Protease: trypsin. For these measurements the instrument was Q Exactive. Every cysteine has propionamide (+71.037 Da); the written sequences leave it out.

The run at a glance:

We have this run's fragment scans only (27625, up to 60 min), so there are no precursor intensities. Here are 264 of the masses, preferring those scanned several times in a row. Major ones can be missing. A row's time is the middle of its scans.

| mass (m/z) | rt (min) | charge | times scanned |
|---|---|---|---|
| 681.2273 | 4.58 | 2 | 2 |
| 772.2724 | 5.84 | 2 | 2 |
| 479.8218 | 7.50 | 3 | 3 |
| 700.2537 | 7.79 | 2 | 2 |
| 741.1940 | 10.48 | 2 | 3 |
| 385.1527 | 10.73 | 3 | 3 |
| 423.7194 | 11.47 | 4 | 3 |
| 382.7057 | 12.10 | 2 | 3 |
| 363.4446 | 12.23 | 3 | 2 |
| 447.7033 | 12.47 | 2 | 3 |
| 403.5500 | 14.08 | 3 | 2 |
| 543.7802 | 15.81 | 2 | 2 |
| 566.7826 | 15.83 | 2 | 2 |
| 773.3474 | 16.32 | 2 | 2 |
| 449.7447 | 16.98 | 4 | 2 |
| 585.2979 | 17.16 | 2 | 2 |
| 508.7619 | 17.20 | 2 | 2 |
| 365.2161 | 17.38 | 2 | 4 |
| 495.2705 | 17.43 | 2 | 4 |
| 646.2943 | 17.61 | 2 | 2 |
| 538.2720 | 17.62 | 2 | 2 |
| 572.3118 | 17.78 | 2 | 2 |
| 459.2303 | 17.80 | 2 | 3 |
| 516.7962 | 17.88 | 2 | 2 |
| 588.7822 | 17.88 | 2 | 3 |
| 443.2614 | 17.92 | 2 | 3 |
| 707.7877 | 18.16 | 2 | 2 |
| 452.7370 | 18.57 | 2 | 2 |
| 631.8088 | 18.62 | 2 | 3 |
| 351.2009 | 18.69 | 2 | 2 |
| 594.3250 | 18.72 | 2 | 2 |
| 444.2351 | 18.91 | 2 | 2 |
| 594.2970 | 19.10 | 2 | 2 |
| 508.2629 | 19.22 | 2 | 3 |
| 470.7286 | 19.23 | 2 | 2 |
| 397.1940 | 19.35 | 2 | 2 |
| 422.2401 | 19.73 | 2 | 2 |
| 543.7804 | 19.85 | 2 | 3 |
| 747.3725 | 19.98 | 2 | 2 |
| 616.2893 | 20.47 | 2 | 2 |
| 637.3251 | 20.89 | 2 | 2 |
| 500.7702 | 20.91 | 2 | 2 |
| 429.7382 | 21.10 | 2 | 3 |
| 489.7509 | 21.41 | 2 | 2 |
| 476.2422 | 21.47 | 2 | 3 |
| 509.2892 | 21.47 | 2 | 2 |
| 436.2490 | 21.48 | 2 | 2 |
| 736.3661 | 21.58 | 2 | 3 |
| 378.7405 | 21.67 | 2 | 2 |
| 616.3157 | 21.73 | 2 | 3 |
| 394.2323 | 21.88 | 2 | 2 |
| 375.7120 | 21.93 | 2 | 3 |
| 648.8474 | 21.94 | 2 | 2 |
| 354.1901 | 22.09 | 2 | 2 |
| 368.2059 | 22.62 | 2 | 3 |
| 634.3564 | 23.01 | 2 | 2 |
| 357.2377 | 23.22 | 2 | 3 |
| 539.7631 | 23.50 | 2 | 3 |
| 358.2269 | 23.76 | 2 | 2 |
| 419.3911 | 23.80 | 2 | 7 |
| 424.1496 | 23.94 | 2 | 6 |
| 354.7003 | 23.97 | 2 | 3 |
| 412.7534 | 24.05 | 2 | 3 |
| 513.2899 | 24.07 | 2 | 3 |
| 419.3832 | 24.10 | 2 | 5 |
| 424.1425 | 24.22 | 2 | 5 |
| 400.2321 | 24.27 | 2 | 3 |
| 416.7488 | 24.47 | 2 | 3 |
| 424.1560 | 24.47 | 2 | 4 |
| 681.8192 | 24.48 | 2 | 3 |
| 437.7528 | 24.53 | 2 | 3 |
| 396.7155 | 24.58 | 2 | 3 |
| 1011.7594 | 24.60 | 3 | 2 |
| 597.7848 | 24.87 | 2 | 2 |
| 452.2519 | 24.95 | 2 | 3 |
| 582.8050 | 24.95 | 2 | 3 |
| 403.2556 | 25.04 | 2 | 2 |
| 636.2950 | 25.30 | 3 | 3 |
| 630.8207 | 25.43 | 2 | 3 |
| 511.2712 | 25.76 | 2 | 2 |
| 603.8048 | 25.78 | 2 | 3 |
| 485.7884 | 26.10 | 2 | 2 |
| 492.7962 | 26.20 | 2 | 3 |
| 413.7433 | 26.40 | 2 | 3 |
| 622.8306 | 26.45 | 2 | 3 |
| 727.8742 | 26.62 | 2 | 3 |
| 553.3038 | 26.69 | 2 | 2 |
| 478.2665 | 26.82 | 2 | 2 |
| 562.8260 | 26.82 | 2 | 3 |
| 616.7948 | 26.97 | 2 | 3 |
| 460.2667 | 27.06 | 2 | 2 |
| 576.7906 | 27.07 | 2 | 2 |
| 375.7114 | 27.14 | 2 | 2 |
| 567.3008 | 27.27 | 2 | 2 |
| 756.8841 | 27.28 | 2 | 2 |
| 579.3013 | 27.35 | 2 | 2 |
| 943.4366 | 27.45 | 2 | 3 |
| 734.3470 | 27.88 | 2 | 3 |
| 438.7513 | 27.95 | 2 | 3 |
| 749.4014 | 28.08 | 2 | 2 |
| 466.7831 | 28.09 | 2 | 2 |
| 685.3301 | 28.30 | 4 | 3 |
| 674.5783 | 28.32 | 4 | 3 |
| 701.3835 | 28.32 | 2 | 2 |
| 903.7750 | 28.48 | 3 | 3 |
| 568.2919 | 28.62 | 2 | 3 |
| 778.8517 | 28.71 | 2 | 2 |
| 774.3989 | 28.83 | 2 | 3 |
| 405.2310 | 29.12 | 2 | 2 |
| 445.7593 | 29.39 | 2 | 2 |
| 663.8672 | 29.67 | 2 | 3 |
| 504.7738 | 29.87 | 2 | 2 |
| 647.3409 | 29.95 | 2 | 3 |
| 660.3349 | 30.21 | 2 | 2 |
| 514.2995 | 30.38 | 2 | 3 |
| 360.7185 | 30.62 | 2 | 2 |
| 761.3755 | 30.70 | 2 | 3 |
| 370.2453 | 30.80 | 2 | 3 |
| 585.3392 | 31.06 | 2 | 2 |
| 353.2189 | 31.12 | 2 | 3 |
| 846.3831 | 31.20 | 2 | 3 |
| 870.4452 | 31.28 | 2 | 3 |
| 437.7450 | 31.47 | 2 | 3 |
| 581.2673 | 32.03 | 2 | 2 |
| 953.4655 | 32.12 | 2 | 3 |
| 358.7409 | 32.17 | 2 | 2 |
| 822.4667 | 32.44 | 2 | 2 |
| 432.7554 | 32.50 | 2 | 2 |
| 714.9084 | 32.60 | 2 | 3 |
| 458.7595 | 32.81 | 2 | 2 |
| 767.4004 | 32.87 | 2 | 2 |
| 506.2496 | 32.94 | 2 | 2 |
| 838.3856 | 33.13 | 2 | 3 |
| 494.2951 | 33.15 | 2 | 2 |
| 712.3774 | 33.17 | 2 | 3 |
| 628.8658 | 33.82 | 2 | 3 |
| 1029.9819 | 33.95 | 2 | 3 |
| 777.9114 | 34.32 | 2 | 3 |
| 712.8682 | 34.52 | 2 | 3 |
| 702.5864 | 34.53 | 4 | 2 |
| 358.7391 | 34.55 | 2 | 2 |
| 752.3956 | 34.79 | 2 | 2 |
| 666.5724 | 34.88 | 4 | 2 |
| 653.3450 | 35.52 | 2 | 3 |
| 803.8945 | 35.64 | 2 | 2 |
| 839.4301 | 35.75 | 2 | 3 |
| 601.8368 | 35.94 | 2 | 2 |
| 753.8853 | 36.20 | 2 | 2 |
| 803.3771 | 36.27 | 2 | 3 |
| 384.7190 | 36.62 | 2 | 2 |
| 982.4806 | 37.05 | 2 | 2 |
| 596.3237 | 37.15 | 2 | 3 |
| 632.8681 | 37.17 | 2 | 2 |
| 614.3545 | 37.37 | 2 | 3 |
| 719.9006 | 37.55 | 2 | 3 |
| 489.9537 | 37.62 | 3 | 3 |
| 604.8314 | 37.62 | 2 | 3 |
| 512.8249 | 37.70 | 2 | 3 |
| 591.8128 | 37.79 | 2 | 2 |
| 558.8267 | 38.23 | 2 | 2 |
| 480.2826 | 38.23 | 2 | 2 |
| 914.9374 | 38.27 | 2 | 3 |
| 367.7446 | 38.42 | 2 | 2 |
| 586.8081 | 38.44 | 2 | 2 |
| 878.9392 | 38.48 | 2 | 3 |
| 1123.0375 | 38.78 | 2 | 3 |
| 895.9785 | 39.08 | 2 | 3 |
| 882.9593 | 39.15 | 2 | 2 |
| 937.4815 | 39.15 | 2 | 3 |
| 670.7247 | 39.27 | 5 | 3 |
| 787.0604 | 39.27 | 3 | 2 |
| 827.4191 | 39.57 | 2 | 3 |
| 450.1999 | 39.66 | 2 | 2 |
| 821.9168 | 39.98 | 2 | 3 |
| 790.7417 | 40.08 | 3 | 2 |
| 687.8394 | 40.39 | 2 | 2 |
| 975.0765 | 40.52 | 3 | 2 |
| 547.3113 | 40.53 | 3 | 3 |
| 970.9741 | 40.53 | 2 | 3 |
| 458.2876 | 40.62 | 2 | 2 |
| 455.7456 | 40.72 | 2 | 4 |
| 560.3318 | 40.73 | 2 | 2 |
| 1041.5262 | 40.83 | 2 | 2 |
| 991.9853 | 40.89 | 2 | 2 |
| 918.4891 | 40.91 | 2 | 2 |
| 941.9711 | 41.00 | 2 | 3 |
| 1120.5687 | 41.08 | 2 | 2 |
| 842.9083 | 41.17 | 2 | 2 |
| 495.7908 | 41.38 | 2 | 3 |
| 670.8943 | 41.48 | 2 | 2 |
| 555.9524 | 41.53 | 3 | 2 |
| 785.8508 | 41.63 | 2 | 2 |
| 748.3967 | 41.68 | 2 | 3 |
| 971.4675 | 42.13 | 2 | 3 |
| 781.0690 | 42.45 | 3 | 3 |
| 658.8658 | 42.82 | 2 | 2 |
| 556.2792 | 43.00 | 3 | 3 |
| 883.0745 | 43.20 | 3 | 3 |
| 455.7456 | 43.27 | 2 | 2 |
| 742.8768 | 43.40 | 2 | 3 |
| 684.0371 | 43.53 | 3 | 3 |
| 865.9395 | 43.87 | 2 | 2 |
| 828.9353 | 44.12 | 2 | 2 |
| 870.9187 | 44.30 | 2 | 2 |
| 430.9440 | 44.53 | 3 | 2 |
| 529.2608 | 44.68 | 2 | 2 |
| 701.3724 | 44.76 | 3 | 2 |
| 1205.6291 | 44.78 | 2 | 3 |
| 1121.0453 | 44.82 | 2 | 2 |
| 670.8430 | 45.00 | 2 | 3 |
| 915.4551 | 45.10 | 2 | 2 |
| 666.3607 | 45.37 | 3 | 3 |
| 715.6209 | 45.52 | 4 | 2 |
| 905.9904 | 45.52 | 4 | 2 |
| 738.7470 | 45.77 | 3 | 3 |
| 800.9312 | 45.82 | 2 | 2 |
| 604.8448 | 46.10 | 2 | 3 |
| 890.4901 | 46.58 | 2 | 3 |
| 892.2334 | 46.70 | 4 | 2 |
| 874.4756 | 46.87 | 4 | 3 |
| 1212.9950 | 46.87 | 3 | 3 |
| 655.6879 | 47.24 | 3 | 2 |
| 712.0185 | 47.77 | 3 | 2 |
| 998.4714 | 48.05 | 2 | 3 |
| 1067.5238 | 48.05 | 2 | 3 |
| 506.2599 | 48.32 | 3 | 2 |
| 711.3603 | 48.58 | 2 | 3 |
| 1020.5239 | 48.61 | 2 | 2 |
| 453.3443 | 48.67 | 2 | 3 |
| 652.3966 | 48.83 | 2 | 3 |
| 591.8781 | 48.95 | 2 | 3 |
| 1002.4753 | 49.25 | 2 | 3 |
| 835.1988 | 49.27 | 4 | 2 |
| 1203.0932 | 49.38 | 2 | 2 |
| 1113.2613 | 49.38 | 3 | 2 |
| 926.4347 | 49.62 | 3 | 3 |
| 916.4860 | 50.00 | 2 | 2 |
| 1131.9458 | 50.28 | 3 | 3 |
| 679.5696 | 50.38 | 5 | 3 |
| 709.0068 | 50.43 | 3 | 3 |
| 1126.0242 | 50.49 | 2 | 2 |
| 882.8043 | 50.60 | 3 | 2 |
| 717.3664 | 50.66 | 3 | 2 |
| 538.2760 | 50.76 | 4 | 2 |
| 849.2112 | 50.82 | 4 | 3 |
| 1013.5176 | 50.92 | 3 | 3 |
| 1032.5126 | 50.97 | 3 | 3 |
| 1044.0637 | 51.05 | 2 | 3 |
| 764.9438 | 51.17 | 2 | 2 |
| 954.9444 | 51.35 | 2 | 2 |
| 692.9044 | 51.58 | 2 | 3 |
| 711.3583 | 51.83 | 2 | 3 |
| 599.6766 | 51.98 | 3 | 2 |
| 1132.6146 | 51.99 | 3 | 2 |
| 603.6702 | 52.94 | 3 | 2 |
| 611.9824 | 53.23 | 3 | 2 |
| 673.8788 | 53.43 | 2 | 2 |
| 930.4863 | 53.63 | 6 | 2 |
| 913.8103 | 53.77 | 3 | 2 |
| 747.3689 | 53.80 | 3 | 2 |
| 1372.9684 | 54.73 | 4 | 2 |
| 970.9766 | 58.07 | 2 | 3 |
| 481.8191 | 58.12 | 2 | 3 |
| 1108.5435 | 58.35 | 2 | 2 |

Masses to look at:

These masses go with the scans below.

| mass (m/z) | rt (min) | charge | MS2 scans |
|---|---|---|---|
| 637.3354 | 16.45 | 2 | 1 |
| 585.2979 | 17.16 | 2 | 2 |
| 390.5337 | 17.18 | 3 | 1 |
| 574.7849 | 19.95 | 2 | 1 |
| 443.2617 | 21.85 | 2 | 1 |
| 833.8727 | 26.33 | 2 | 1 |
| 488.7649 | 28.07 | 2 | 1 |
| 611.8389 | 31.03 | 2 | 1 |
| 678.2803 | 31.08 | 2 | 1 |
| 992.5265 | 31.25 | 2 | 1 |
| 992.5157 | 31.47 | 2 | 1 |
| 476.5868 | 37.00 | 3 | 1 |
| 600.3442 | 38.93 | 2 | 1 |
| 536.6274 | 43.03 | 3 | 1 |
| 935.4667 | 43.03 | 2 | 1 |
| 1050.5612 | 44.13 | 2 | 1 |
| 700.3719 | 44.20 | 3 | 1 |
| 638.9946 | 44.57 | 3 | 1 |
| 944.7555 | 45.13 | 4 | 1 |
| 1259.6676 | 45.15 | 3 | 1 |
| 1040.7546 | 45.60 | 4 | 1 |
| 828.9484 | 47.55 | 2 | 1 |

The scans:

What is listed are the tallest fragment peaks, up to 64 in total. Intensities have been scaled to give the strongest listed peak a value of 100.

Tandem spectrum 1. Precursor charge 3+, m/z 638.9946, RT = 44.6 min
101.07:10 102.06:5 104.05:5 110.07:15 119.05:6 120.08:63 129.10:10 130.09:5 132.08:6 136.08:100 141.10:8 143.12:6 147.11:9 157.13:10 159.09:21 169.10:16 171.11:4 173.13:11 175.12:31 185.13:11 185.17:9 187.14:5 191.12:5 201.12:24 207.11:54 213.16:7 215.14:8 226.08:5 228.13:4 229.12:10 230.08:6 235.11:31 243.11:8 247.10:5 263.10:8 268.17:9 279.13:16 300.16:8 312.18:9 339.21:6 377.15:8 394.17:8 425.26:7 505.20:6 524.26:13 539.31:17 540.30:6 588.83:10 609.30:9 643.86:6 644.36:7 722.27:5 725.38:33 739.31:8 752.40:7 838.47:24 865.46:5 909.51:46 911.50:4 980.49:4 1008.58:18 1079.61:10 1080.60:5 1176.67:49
Peak assignments:
175.12 y1 +R
312.18 y2 +H
425.26 y3 +L
539.31 y4 +N
725.38 y5 +W
838.47 y6 +L
909.51 y7 +A
1008.58 y8 +V
1079.61 y9 +A
540.30 y9^2
1176.67 y10 +P
588.83 y10^2
235.11 b2 +YA
739.31 b6
644.36 y11-17^2
722.27 b6-17
207.11 a2
141.10 internal PA-28
143.12 internal AV-28
157.13 internal AL-28
169.10 internal PA
171.11 internal AV
185.13 internal AL
228.13 internal NL
230.08 internal DN
243.11 internal NQ
263.10 internal FD
268.17 internal PAV
339.21 internal PAVA
377.15 internal FDN
505.20 internal FDNQ
101.07 immonium Q
110.07 immonium H
120.08 immonium F
136.08 immonium Y
159.09 immonium W
Possible identities:
#1 YAFDNQPAVALWNLHR	near certain, 99%

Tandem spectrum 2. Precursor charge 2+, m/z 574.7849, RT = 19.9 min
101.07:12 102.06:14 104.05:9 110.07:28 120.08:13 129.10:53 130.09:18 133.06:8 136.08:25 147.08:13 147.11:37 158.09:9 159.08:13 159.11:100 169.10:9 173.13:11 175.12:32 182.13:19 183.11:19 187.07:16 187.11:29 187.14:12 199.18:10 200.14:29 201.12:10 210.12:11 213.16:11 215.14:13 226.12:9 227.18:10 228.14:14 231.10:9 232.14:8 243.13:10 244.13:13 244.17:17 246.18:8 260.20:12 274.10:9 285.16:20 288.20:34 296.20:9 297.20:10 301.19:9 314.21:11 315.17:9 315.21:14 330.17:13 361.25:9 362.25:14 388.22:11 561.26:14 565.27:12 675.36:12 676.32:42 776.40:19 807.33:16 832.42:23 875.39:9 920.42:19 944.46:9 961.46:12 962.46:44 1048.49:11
Peak assignments:
147.11 y1 +K
244.17 y2 +P
388.22 y4 +GS
675.36 y7 +GMV
776.40 y8 +T
962.46 y10 +GE
187.11 b2 +SV
244.13 b3 +G
129.10 y1-18
130.09 y1-17
944.46 y10-18
169.10 b2-18
226.12 b3-18
159.11 a2
102.06 immonium E
104.05 immonium M
Possible identities:
#1 SVGETGMVGSPK	near certain, 99%

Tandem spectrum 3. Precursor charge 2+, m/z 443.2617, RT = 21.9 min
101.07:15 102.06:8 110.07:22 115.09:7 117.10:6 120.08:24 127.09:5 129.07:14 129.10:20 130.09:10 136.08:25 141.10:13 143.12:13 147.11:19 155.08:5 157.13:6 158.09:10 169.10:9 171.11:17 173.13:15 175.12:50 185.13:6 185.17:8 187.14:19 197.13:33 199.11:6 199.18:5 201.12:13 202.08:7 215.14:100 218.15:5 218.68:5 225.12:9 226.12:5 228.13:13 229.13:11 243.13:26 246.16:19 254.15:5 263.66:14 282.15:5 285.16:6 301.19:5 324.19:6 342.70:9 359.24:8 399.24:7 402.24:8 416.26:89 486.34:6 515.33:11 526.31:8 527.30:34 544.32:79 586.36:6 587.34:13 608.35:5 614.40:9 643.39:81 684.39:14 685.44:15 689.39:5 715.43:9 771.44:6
Peak assignments:
175.12 y1 +R
246.16 y2 +A
359.24 y3 +I
416.26 y4 +G
544.32 y5 +Q
643.39 y6 +V
243.13 b2 +EI
158.09 y1-17
229.13 y2-17
399.24 y4-17
527.30 y5-17
225.12 b2-18
324.19 b3-18
102.06 a1
215.14 a2
143.12 internal GI-28
157.13 internal IA-28
171.11 internal GI
185.13 internal IA
228.13 internal VQ
285.16 internal VQG
101.07 immonium Q
Possible identities:
#1 EIVQGIAR	near certain, 99%

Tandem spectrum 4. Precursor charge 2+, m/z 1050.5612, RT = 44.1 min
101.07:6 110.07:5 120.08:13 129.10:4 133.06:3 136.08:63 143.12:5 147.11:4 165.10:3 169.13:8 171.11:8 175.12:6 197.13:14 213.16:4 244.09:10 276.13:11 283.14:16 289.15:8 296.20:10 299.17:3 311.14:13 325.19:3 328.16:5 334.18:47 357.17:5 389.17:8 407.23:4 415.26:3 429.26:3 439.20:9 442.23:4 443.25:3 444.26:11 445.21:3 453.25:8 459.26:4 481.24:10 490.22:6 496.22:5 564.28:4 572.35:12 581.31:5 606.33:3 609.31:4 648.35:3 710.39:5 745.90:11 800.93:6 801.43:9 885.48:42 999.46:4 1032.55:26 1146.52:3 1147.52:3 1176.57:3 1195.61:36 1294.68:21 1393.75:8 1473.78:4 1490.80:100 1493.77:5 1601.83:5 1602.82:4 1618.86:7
Peak assignments:
175.12 y1 +R
444.26 y4 +PTA
572.35 y5 +K
885.48 y8 +PSE
1032.55 y9 +F
1195.61 y10 +Y
1294.68 y11 +V
1393.75 y12 +V
1490.80 y13 +P
745.90 y13^2
1618.86 y14 +Q
171.11 b2 +GI
334.18 b3 +Y
481.24 b4 +F
609.31 b5 +Q
1473.78 y13-17
1601.83 y14-17
800.93 y14-18^2
143.12 a2
453.25 a4
581.31 a5
169.13 internal PV-28
197.13 internal PV
276.13 internal FQ
283.14 internal YF-28
296.20 internal PVV
311.14 internal YF
325.19 internal QPV
439.20 internal YFQ
442.23 internal PSEK
459.26 internal PVVY
606.33 internal PVVYF
101.07 immonium Q
120.08 immonium F
136.08 immonium Y
801.43 y14-18^2 M+1
Possible identities:
#1 GIYFQPVVYFPSEKPTAR via the M+1 peak	near certain, 99%

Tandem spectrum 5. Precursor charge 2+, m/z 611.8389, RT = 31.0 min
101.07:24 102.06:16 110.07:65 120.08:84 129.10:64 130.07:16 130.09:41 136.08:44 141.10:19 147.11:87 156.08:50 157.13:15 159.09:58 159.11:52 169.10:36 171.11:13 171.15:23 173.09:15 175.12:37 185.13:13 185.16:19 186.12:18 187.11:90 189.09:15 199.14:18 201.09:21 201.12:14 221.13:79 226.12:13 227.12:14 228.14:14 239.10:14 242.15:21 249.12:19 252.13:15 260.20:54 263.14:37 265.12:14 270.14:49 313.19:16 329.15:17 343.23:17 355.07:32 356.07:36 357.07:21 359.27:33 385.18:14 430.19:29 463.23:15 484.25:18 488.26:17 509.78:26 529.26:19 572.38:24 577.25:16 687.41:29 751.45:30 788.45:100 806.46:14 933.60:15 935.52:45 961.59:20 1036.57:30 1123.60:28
Peak assignments:
147.11 y1 +K
260.20 y2 +I
359.27 y3 +V
572.38 y5 +NV
687.41 y6 +D
788.45 y7 +T
935.52 y8 +F
1036.57 y9 +T
1123.60 y10 +S
187.11 b2 +VS
129.10 y1-18
130.09 y1-17
509.78 y9-18^2
169.10 b2-18
270.14 b3-18
159.11 a2
171.15 internal VV-28
189.09 internal ST
199.14 internal VV
221.13 internal TF-28
249.12 internal TF
313.19 internal NVV
329.15 internal DNV
430.19 internal TDNV
120.08 immonium F
Possible identities:
#1 VSTFTDNVVIK	near certain, 99%

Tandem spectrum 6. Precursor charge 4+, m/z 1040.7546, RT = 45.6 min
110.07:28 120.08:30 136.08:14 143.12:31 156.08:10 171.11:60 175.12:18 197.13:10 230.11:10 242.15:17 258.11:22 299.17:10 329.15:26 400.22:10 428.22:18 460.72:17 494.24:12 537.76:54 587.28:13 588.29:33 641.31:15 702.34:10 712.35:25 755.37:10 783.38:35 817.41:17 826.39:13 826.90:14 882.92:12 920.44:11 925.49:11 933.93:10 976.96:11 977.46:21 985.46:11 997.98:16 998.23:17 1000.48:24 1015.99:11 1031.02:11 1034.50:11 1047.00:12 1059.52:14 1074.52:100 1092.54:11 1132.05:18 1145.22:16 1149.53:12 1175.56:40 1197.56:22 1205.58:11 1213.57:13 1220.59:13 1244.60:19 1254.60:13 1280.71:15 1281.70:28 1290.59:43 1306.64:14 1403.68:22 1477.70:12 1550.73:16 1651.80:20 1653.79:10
Peak assignments:
175.12 y1 +R
494.24 y4 +TSM
641.31 y5 +F
712.35 y6 +A
783.38 y7 +A
920.44 y8 +H
460.72 y8^2
977.46 y9 +G
1074.52 y10 +P
537.76 y10^2
1175.56 y11 +T
588.29 y11^2
1290.59 y12 +D
1403.68 y13 +L
702.34 y13^2
1550.73 y14 +F
1651.80 y15 +T
826.39 y15^2
171.11 b2 +VA
242.15 b3 +A
299.17 b4 +G
428.22 b5 +E
1092.54 b12
817.41 b17^2
143.12 a2
400.22 a5
230.11 internal TQ
258.11 internal AGE
329.15 internal AAGE
110.07 immonium H
120.08 immonium F
136.08 immonium Y
Possible identities:
#1 VAAGEAGGITQHIGAYHVETDNGM[Oxidation]ITFLDTPGHAAFTSMR	very likely, 90%

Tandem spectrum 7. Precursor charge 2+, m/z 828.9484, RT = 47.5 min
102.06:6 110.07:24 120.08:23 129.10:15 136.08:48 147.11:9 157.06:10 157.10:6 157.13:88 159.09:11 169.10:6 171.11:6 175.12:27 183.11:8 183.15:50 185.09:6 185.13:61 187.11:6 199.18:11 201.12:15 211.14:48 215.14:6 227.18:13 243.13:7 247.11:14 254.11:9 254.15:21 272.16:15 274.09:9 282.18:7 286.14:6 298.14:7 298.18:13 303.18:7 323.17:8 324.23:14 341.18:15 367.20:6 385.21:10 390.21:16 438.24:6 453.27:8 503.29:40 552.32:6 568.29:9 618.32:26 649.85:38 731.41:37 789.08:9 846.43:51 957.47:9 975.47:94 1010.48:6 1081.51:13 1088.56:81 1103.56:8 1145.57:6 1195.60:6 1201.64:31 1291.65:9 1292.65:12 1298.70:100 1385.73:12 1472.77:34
Peak assignments:
175.12 y1 +R
303.18 y3 +GA
390.21 y4 +S
503.29 y5 +L
618.32 y6 +D
731.41 y7 +I
846.43 y8 +D
975.47 y9 +E
1088.56 y10 +L
1201.64 y11 +L
1298.70 y12 +P
649.85 y12^2
1385.73 y13 +S
1472.77 y14 +S
185.13 b2 +AI
272.16 b3 +S
957.47 y9-18
254.15 b3-18
341.18 b4-18
438.24 b5-18
157.13 a2
157.10 internal SP-28
183.11 internal IS-18
183.15 internal PL-28
185.09 internal SP
199.18 internal LL-28
201.12 internal IS
211.14 internal PL
215.14 internal LE-28
227.18 internal LL
243.13 internal LE
298.18 internal SPL
324.23 internal PLL
385.21 internal ISSP
453.27 internal PLLE
102.06 immonium E
Possible identities:
#1 AISSPLLEDIDLSGAR	near certain, 99%

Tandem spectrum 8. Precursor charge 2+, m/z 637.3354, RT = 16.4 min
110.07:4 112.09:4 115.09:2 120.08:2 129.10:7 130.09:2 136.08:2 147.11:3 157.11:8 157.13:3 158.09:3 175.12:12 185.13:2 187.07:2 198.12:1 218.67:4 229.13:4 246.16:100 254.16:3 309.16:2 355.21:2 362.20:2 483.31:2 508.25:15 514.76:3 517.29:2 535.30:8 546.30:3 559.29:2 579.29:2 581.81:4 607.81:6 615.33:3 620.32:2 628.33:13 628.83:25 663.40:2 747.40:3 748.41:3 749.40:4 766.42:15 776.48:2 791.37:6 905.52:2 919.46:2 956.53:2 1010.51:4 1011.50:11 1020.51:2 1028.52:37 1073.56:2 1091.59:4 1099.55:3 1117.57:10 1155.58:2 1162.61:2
Peak assignments:
175.12 y1 +R
246.16 y2 +A
508.25 y4 +FD
791.37 y7 +PAD
919.46 y8 +K
1020.51 y9 +T
1117.57 y10 +P
559.29 y10^2
254.16 b2 +RP
355.21 b3 +T
483.31 b4 +K
766.42 b7 +PAD
1028.52 b9 +FD
514.76 b9^2
1099.55 b10 +A
157.11 y1-18
158.09 y1-17
229.13 y2-17
748.41 b7-18
749.40 b7-17
1010.51 b9-18
1011.50 b9-17
628.33 prec-18^2
628.83 prec-17^2
187.07 internal AD
112.09 immonium R-17
120.08 immonium F
Possible identities:
#1 RPTKPADFDAR	near certain, 99%

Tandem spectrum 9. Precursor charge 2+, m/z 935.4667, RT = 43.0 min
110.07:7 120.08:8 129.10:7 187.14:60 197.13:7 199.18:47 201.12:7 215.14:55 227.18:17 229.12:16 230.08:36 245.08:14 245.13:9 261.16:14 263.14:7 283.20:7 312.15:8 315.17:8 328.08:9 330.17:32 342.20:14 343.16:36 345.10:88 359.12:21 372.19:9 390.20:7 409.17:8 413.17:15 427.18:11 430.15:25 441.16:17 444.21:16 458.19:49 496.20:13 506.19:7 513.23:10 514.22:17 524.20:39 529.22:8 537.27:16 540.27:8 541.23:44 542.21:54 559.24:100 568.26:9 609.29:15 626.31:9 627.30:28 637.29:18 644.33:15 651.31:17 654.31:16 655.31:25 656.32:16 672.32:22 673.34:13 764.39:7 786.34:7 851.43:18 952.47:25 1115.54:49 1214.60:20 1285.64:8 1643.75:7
Peak assignments:
261.16 y2 +NK
390.20 y3 +E
537.27 y4 +F
651.31 y5 +N
764.39 y6 +L
851.43 y7 +S
952.47 y8 +T
1115.54 y9 +Y
1214.60 y10 +V
1285.64 y11 +A
1643.75 y14 +DEN
227.18 b2 +LI
342.20 b3 +D
656.32 b6 +ENA
129.10 y1-18
372.19 y3-18
568.26 b5-17
199.18 a2
315.17 internal SLN
359.12 internal DEN
120.08 immonium F
Possible identities:
#1 LIDENAVYTSLNFENK	near certain, 99%

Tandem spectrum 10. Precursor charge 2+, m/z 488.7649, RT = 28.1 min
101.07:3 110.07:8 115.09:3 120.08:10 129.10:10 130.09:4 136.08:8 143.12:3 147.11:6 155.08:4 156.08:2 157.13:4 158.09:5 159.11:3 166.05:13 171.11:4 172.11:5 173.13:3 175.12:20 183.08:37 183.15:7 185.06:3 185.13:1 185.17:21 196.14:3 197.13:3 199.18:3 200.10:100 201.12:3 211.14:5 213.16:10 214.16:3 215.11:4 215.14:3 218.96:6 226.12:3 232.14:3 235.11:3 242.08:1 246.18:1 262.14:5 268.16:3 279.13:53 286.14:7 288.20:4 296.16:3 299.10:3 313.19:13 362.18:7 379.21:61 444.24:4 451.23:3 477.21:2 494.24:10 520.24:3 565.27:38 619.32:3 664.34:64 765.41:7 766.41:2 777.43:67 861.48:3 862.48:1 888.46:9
Peak assignments:
175.12 y1 +R
232.14 y2 +G
379.21 y3 +F
494.24 y4 +D
565.27 y5 +A
664.34 y6 +V
777.43 y7 +I
200.10 b2 +AQ
313.19 b3 +I
158.09 y1-17
215.11 y2-17
362.18 y3-17
477.21 y4-17
888.46 y8-17
444.24 y8-18^2
183.08 b2-17
296.16 b3-17
172.11 a2
143.12 internal VA-28
171.11 internal VA
185.17 internal IV-28
213.16 internal IV
286.14 internal VAD
101.07 immonium Q
120.08 immonium F
Possible identities:
#1 AQIVADFGR	near certain, 99%

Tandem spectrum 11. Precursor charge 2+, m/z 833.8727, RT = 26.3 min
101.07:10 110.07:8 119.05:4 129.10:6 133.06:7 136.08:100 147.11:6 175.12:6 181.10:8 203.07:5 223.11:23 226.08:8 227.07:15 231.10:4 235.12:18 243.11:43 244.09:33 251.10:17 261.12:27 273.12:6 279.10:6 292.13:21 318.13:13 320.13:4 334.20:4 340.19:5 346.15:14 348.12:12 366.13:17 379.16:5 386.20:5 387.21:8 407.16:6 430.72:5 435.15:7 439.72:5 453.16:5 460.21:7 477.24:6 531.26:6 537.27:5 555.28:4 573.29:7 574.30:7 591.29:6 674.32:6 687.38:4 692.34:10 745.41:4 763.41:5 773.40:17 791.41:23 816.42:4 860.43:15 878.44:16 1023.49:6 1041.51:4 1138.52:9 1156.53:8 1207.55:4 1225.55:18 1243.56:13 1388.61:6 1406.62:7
Peak assignments:
133.06 y1 +N
261.12 y2 +Q
235.12 b2 +HP
477.24 b4 +EI
591.29 b5 +N
692.34 b6 +T
791.41 b7 +V
878.44 b8 +S
439.72 b8^2
1041.51 b9 +Y
1156.53 b10 +D
1243.56 b11 +S
1406.62 b12 +Y
243.11 y2-18
244.09 y2-17
407.16 y3-17
346.15 b3-18
674.32 b6-18
773.40 b7-18
387.21 b7-18^2
860.43 b8-18
430.72 b8-18^2
1023.49 b9-18
1138.52 b10-18
1225.55 b11-18
1388.61 b12-18
763.41 a7
203.07 internal DS
223.11 internal SY-28
251.10 internal SY
279.10 internal YD
292.13 internal YQ
340.19 internal PEI
348.12 internal SYD-18
366.13 internal SYD
379.16 internal SYQ
453.16 internal SYDS
555.28 internal PEINT
101.07 immonium Q
110.07 immonium H
136.08 immonium Y
Possible identities:
#1 HPEINTVSYDSYQN	near certain, 99%

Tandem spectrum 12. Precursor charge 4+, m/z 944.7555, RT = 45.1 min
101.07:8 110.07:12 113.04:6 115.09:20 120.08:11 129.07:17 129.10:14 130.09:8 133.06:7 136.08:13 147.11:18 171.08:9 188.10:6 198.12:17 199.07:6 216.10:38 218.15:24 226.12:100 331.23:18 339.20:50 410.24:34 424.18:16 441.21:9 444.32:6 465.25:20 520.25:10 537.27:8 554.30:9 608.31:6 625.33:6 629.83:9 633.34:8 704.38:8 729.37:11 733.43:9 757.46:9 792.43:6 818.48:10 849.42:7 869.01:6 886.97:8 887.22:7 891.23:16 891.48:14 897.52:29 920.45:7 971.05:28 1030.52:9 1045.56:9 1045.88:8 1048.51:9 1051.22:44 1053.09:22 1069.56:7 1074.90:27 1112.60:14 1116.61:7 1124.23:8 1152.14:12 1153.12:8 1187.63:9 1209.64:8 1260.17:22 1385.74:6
Peak assignments:
147.11 y1 +K
218.15 y2 +A
331.23 y3 +L
444.32 y4 +L
757.46 y7 +NQA
733.43 y14^2
818.48 y16^2 +GL
869.01 y17^2 +T
897.52 y18^2 +G
971.05 y19^2 +F
1116.61 y21^2 +QY
1152.14 y22^2 +A
1209.64 y23^2 +D
1260.17 y24^2 +T
1051.22 y30^3
1074.90 y31^3 +A
1112.60 y32^3 +L
1187.63 y34^3 +PQ
216.10 b2 +TN
441.21 b4 +PQ
554.30 b5 +L
625.33 b6 +A
129.10 y1-18
130.09 y1-17
199.07 b2-17
424.18 b4-17
537.27 b5-17
608.31 b6-17
704.38 b7-18
188.10 a2
198.12 internal PQ-28
226.12 internal PQ
339.20 internal PQL
410.24 internal PQLA
520.25 internal PVGEH
633.34 internal PVGEHI
101.07 immonium Q
110.07 immonium H
120.08 immonium F
136.08 immonium Y
Possible identities:
#1 TNPQLAPVGEHITDAQYFGTGLGIAVRPDNQALLAK	near certain, 99%

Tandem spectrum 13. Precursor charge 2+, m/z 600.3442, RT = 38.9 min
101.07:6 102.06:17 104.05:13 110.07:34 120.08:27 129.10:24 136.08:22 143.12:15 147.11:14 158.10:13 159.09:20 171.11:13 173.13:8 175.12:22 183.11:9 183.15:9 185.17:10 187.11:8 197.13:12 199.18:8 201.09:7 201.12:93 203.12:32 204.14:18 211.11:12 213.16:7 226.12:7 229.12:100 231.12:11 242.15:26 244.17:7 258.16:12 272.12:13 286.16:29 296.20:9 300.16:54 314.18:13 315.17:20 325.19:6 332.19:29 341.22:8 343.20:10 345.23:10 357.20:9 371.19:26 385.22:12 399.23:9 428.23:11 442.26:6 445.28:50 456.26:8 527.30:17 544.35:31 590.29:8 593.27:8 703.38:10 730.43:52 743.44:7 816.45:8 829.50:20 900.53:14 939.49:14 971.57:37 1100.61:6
Peak assignments:
147.11 y1 +K
204.14 y2 +G
332.19 y3 +Q
445.28 y4 +L
544.35 y5 +V
730.43 y6 +W
829.50 y7 +V
900.53 y8 +A
971.57 y9 +A
1100.61 y10 +E
229.12 b2 +VE
300.16 b3 +A
371.19 b4 +A
129.10 y1-18
187.11 y2-17
315.17 y3-17
211.11 b2-18
201.12 a2
343.20 a4
143.12 internal AV-28
171.11 internal AV
185.17 internal VL-28
201.09 internal EA
213.16 internal VL
242.15 internal LQ
258.16 internal VW-28
272.12 internal EAA
286.16 internal VW
341.22 internal VLQ
357.20 internal AVW
385.22 internal VWV
456.26 internal AVWV
527.30 internal WVLQ
101.07 immonium Q
102.06 immonium E
159.09 immonium W
Possible identities:
#1 VEAAVWVLQGK	near certain, 99%

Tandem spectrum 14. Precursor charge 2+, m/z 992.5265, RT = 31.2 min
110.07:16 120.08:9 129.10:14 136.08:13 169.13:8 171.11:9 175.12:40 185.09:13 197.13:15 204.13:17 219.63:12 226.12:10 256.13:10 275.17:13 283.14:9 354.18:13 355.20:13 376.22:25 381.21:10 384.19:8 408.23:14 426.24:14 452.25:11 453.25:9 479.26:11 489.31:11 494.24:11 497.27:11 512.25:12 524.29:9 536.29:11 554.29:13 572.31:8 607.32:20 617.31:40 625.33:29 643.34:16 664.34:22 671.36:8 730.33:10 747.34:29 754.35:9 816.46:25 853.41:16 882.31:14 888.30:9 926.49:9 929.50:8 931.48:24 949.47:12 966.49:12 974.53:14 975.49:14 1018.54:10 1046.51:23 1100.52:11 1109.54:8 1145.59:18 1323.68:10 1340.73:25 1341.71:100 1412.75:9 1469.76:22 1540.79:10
Peak assignments:
204.13 y2 +GK
275.17 y3 +A
376.22 y4 +T
489.31 y5 +I
816.46 y8 +NNV
931.48 y9 +N[Deamidated]
1046.51 y10 +D
1145.59 y11 +V
1341.71 y13 +PV
671.36 y13^2
1412.75 y14 +A
1469.76 y15 +G
1540.79 y16 +A
171.11 b2 +GL
572.31 b7
643.34 b8 +A
129.10 y1-18
1323.68 y13-18
355.20 b4-18
426.24 b5-18
497.27 b6-18
554.29 b7-18
625.33 b8-18
169.13 internal PV-28
197.13 internal PV
226.12 internal GAP
Possible identities:
#1 GLTTAAGAPVVDN[Deamidated]NNVITAGK	very likely, 90%

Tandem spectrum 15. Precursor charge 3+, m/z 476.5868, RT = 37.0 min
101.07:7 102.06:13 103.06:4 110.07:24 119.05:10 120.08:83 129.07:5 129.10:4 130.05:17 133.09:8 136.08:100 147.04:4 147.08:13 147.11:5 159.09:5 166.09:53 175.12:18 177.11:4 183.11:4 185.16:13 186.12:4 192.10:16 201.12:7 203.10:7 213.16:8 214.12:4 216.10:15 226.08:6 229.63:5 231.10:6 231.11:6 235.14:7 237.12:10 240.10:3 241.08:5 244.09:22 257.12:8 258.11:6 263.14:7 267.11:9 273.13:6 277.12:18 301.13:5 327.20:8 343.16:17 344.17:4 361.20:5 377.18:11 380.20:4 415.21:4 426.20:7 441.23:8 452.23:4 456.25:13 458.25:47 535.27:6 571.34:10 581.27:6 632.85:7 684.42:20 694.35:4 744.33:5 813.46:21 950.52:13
Peak assignments:
175.12 y1 +R
361.20 y2 +W
458.25 y3 +P
229.63 y3^2
571.34 y4 +I
684.42 y5 +L
813.46 y6 +E
950.52 y7 +H
632.85 y10^2 +TNV
744.33 b6
344.17 y2-17
441.23 y3-17
237.12 a2
380.20 internal HEL
452.23 internal TNVH
102.06 immonium E
110.07 immonium H
136.08 immonium Y
159.09 immonium W
Possible identities:
#1 YTNVHELIPWR	near certain, 99%

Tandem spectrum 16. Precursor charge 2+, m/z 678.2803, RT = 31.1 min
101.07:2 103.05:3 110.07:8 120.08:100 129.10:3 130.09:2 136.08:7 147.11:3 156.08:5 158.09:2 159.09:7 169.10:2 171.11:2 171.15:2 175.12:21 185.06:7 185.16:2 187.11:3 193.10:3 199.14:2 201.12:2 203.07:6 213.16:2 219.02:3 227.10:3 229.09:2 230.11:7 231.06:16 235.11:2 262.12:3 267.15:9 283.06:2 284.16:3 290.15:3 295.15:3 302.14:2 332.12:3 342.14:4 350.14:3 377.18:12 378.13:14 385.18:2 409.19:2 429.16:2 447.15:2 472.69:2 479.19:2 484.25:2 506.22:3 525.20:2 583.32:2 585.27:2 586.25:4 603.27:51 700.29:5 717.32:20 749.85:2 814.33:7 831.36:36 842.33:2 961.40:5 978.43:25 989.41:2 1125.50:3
Peak assignments:
175.12 y1 +R
290.15 y2 +D
377.18 y3 +S
506.22 y4 +E
603.27 y5 +P
302.14 y5^2
717.32 y6 +N
831.36 y7 +N
978.43 y8 +F
1125.50 y9 +F
231.06 b2 +DD
378.13 b3 +F
525.20 b4 +F
158.09 y1-17
585.27 y5-18
586.25 y5-17
700.29 y6-17
814.33 y7-17
961.40 y8-17
203.07 a2
350.14 a3
227.10 internal PE
229.09 internal NN
262.12 internal FN
267.15 internal FF-28
295.15 internal FF
429.16 internal PESD
120.08 immonium F
Possible identities:
#1 DDFFNNPESDR	near certain, 99%

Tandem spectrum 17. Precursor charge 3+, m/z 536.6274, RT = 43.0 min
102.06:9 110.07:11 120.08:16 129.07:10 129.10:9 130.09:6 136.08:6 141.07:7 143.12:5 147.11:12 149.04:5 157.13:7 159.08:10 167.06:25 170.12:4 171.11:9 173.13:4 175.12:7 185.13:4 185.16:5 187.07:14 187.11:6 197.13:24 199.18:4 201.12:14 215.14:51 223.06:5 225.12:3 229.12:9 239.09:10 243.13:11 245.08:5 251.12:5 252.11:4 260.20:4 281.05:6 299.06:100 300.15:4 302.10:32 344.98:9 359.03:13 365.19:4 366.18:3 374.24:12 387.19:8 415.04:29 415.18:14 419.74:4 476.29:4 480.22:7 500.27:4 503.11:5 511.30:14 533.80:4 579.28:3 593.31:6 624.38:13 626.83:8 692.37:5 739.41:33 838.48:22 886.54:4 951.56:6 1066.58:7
Peak assignments:
147.11 y1 +K
260.20 y2 +L
374.24 y3 +N
511.30 y4 +H
624.38 y5 +L
739.41 y6 +D
838.48 y7 +V
419.74 y7^2
951.56 y8 +L
476.29 y8^2
1066.58 y9 +D
533.80 y9^2
626.83 y11^2 +GE
243.13 b2 +EI
129.10 y1-18
130.09 y1-17
225.12 b2-18
102.06 a1
215.14 a2
300.15 internal LGE
302.10 internal GED
365.19 internal LHN
366.18 internal DLH
415.18 internal LGED
480.22 internal DLHN
110.07 immonium H
Possible identities:
#1 EILGEDLVDLHNLK	near certain, 99%

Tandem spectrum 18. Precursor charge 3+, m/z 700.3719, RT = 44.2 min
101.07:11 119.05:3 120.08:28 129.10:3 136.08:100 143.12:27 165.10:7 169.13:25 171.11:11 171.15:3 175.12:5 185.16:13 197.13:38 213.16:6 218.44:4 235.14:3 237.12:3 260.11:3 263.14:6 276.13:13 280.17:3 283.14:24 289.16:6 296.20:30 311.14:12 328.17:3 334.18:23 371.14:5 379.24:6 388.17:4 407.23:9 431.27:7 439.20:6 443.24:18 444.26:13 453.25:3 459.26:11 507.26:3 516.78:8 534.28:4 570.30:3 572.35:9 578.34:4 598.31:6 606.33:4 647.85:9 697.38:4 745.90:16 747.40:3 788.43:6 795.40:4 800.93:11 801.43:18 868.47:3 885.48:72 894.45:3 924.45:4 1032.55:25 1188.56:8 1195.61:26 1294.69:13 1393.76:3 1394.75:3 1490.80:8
Peak assignments:
175.12 y1 +R
444.26 y4 +PTA
572.35 y5 +K
788.43 y7 +SE
885.48 y8 +P
443.24 y8^2
1032.55 y9 +F
516.78 y9^2
1195.61 y10 +Y
598.31 y10^2
1294.69 y11 +V
647.85 y11^2
1393.76 y12 +V
697.38 y12^2
1490.80 y13 +P
745.90 y13^2
171.11 b2 +GI
334.18 b3 +Y
165.10 y3-18^2
800.93 y14-18^2
143.12 a2
169.13 internal PV-28
197.13 internal PV
235.14 internal VY-28
263.14 internal VY
276.13 internal FQ
283.14 internal YF-28
296.20 internal PVV
311.14 internal YF
439.20 internal YFQ
459.26 internal PVVY
507.26 internal VYFP
606.33 internal PVVYF
101.07 immonium Q
120.08 immonium F
136.08 immonium Y
801.43 y14-18^2 M+1
Possible identities:
#1 GIYFQPVVYFPSEKPTAR	near certain, 99%

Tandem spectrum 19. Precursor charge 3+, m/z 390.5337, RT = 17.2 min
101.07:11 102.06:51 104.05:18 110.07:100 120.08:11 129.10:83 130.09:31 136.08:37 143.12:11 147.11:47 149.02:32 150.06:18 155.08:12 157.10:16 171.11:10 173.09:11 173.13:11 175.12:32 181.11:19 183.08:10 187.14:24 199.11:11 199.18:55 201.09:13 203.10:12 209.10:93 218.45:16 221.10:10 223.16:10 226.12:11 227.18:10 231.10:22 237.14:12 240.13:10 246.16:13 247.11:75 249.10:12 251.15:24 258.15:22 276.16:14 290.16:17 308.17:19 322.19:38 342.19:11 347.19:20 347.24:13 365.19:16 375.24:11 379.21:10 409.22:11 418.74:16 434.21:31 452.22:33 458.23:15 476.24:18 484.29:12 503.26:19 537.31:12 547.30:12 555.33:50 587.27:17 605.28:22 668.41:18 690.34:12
Peak assignments:
147.11 y1 +K
276.16 y2 +E
476.24 y4 +EA
605.28 y5 +E
209.10 b2 +HA
308.17 b3 +V
365.19 b4 +G
452.22 b5 +S
129.10 y1-18
130.09 y1-17
258.15 y2-18
458.23 y4-18
587.27 y5-18
290.16 b3-18
434.21 b5-18
547.30 b6-18
181.11 a2
102.06 immonium E
110.07 immonium H
Possible identities:
#1 HAVGSLEEAEK	near certain, 99%

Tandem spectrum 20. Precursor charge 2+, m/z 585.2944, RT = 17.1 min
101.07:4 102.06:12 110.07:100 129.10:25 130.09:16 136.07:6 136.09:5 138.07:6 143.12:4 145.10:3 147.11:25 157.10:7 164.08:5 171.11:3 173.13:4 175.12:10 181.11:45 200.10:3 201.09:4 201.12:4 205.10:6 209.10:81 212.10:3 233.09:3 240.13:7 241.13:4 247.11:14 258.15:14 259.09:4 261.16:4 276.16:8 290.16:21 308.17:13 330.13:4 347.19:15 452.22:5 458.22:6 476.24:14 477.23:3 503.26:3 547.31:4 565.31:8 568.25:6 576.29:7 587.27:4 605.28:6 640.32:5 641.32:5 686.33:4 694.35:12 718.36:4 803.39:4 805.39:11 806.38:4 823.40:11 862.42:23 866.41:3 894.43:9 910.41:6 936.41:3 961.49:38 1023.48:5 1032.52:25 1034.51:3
Same neutral mass as scan 19, in a different charge state and at about the same time. The peaks in common include scan 19's b2, b3, b5, y1, y2, y4 and y5.
Peak assignments:
147.11 y1 +K
276.16 y2 +E
347.19 y3 +A
476.24 y4 +E
605.28 y5 +E
718.36 y6 +L
862.42 y8 +GS
961.49 y9 +V
1032.52 y10 +A
209.10 b2 +HA
308.17 b3 +V
452.22 b5 +GS
565.31 b6 +L
694.35 b7 +E
823.40 b8 +E
894.43 b9 +A
1023.48 b10 +E
129.10 y1-18
130.09 y1-17
258.15 y2-18
458.22 y4-18
587.27 y5-18
290.16 b3-18
181.11 a2
576.29 prec-18^2
143.12 internal AV-28
157.10 internal VG
171.11 internal AV
173.13 internal SL-28
201.09 internal EA
201.12 internal SL
259.09 internal EE
330.13 internal EEA
102.06 immonium E
110.07 immonium H
Possible identities:
#1 HAVGSLEEAEK	near certain, 99%

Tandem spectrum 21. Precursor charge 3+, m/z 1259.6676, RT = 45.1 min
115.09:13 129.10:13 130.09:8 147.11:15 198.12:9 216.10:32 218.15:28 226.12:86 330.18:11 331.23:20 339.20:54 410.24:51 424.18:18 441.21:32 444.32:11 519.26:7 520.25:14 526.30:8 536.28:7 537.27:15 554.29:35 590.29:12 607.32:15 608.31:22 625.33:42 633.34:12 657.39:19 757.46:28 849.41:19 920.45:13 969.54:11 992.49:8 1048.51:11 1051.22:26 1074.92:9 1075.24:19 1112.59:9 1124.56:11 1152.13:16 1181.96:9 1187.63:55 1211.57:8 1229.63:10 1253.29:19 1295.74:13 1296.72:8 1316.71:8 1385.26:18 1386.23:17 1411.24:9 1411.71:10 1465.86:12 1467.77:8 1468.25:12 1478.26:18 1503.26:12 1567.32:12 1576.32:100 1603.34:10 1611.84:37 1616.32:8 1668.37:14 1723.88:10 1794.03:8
Peak assignments:
147.11 y1 +K
218.15 y2 +A
331.23 y3 +L
444.32 y4 +L
757.46 y7 +NQA
969.54 y9 +PD
1295.74 y12 +AVR
1465.86 y14 +GI
1794.03 y18
1152.13 y22^2
1316.71 y25^2 +ITD
1478.26 y28^2 +GEH
1576.32 y30^2 +PV
1611.84 y31^2 +A
1187.63 y34^3 +PQL
216.10 b2 +TN
441.21 b4 +PQ
554.29 b5 +L
625.33 b6 +A
129.10 y1-18
130.09 y1-17
1567.32 y30-18^2
1603.34 y31-17^2
424.18 b4-17
536.28 b5-18
537.27 b5-17
607.32 b6-18
608.31 b6-17
198.12 internal PQ-28
226.12 internal PQ
339.20 internal PQL
410.24 internal PQLA
520.25 internal PVGEH
633.34 internal PVGEHI
Possible identities:
#1 TNPQLAPVGEHITDAQYFGTGLGIAVRPDNQALLAK via the M+1 peak	very likely, 90%

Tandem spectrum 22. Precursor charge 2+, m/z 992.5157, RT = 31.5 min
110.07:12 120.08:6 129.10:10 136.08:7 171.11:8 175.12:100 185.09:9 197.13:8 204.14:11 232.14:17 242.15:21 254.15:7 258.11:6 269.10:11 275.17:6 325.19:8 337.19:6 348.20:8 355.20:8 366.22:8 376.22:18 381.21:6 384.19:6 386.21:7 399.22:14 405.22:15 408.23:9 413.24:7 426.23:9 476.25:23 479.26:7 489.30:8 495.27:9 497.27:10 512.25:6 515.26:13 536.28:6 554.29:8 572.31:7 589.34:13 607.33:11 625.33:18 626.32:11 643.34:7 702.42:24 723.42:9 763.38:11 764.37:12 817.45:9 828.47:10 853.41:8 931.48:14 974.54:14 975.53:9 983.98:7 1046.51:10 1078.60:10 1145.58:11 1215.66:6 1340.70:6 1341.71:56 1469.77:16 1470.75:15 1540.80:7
Same precursor as scan 14 and at about the same time. A modification may sit on another residue here, which would move the fragments between the two sites. Recurring here: scan 14's y4, y5, y9, y10, y11, y13, y15 and y16.
Peak assignments:
204.14 y2 +GK
275.17 y3 +A
376.22 y4 +T
489.30 y5 +I
702.42 y7 +NV
817.45 y8 +N[Deamidated]
931.48 y9 +N
1046.51 y10 +D
1145.58 y11 +V
1341.71 y13 +PV
1469.77 y15 +GA
1540.80 y16 +A
171.11 b2 +GL
572.31 b7
643.34 b8 +A
129.10 y1-18
254.15 b3-18
355.20 b4-18
426.23 b5-18
497.27 b6-18
554.29 b7-18
625.33 b8-18
325.19 internal GAPV
Possible identities:
#1 GLTTAAGAPVVDNN[Deamidated]NVITAGK	very likely, 85%
#2 anything else	long shot, 15%

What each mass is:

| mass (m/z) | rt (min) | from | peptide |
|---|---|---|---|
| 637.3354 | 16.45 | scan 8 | RPTKPADFDAR |
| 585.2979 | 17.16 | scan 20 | HAVGSLEEAEK |
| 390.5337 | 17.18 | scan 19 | HAVGSLEEAEK |
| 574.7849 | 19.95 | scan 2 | SVGETGMVGSPK |
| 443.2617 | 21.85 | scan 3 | EIVQGIAR |
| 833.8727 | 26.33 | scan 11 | HPEINTVSYDSYQN |
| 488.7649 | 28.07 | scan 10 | AQIVADFGR |
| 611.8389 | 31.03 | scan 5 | VSTFTDNVVIK |
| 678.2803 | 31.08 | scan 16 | DDFFNNPESDR |
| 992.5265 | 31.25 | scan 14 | GLTTAAGAPVVDN[Deamidated]NNVITAGK |
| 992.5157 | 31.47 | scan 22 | GLTTAAGAPVVDNN[Deamidated]NVITAGK |
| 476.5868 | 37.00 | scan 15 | YTNVHELIPWR |
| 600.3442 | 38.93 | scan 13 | VEAAVWVLQGK |
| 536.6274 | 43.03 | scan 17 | EILGEDLVDLHNLK |
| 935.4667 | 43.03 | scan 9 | LIDENAVYTSLNFENK |
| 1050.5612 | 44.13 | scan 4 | GIYFQPVVYFPSEKPTAR via the M+1 peak |
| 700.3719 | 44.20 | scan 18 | GIYFQPVVYFPSEKPTAR |
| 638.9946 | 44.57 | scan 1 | YAFDNQPAVALWNLHR |
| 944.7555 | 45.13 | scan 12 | TNPQLAPVGEHITDAQYFGTGLGIAVRPDNQALLAK |
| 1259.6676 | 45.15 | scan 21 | TNPQLAPVGEHITDAQYFGTGLGIAVRPDNQALLAK via the M+1 peak |
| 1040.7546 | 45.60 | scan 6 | VAAGEAGGITQHIGAYHVETDNGM[Oxidation]ITFLDTPGHAAFTSMR |
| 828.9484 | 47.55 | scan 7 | AISSPLLEDIDLSGAR |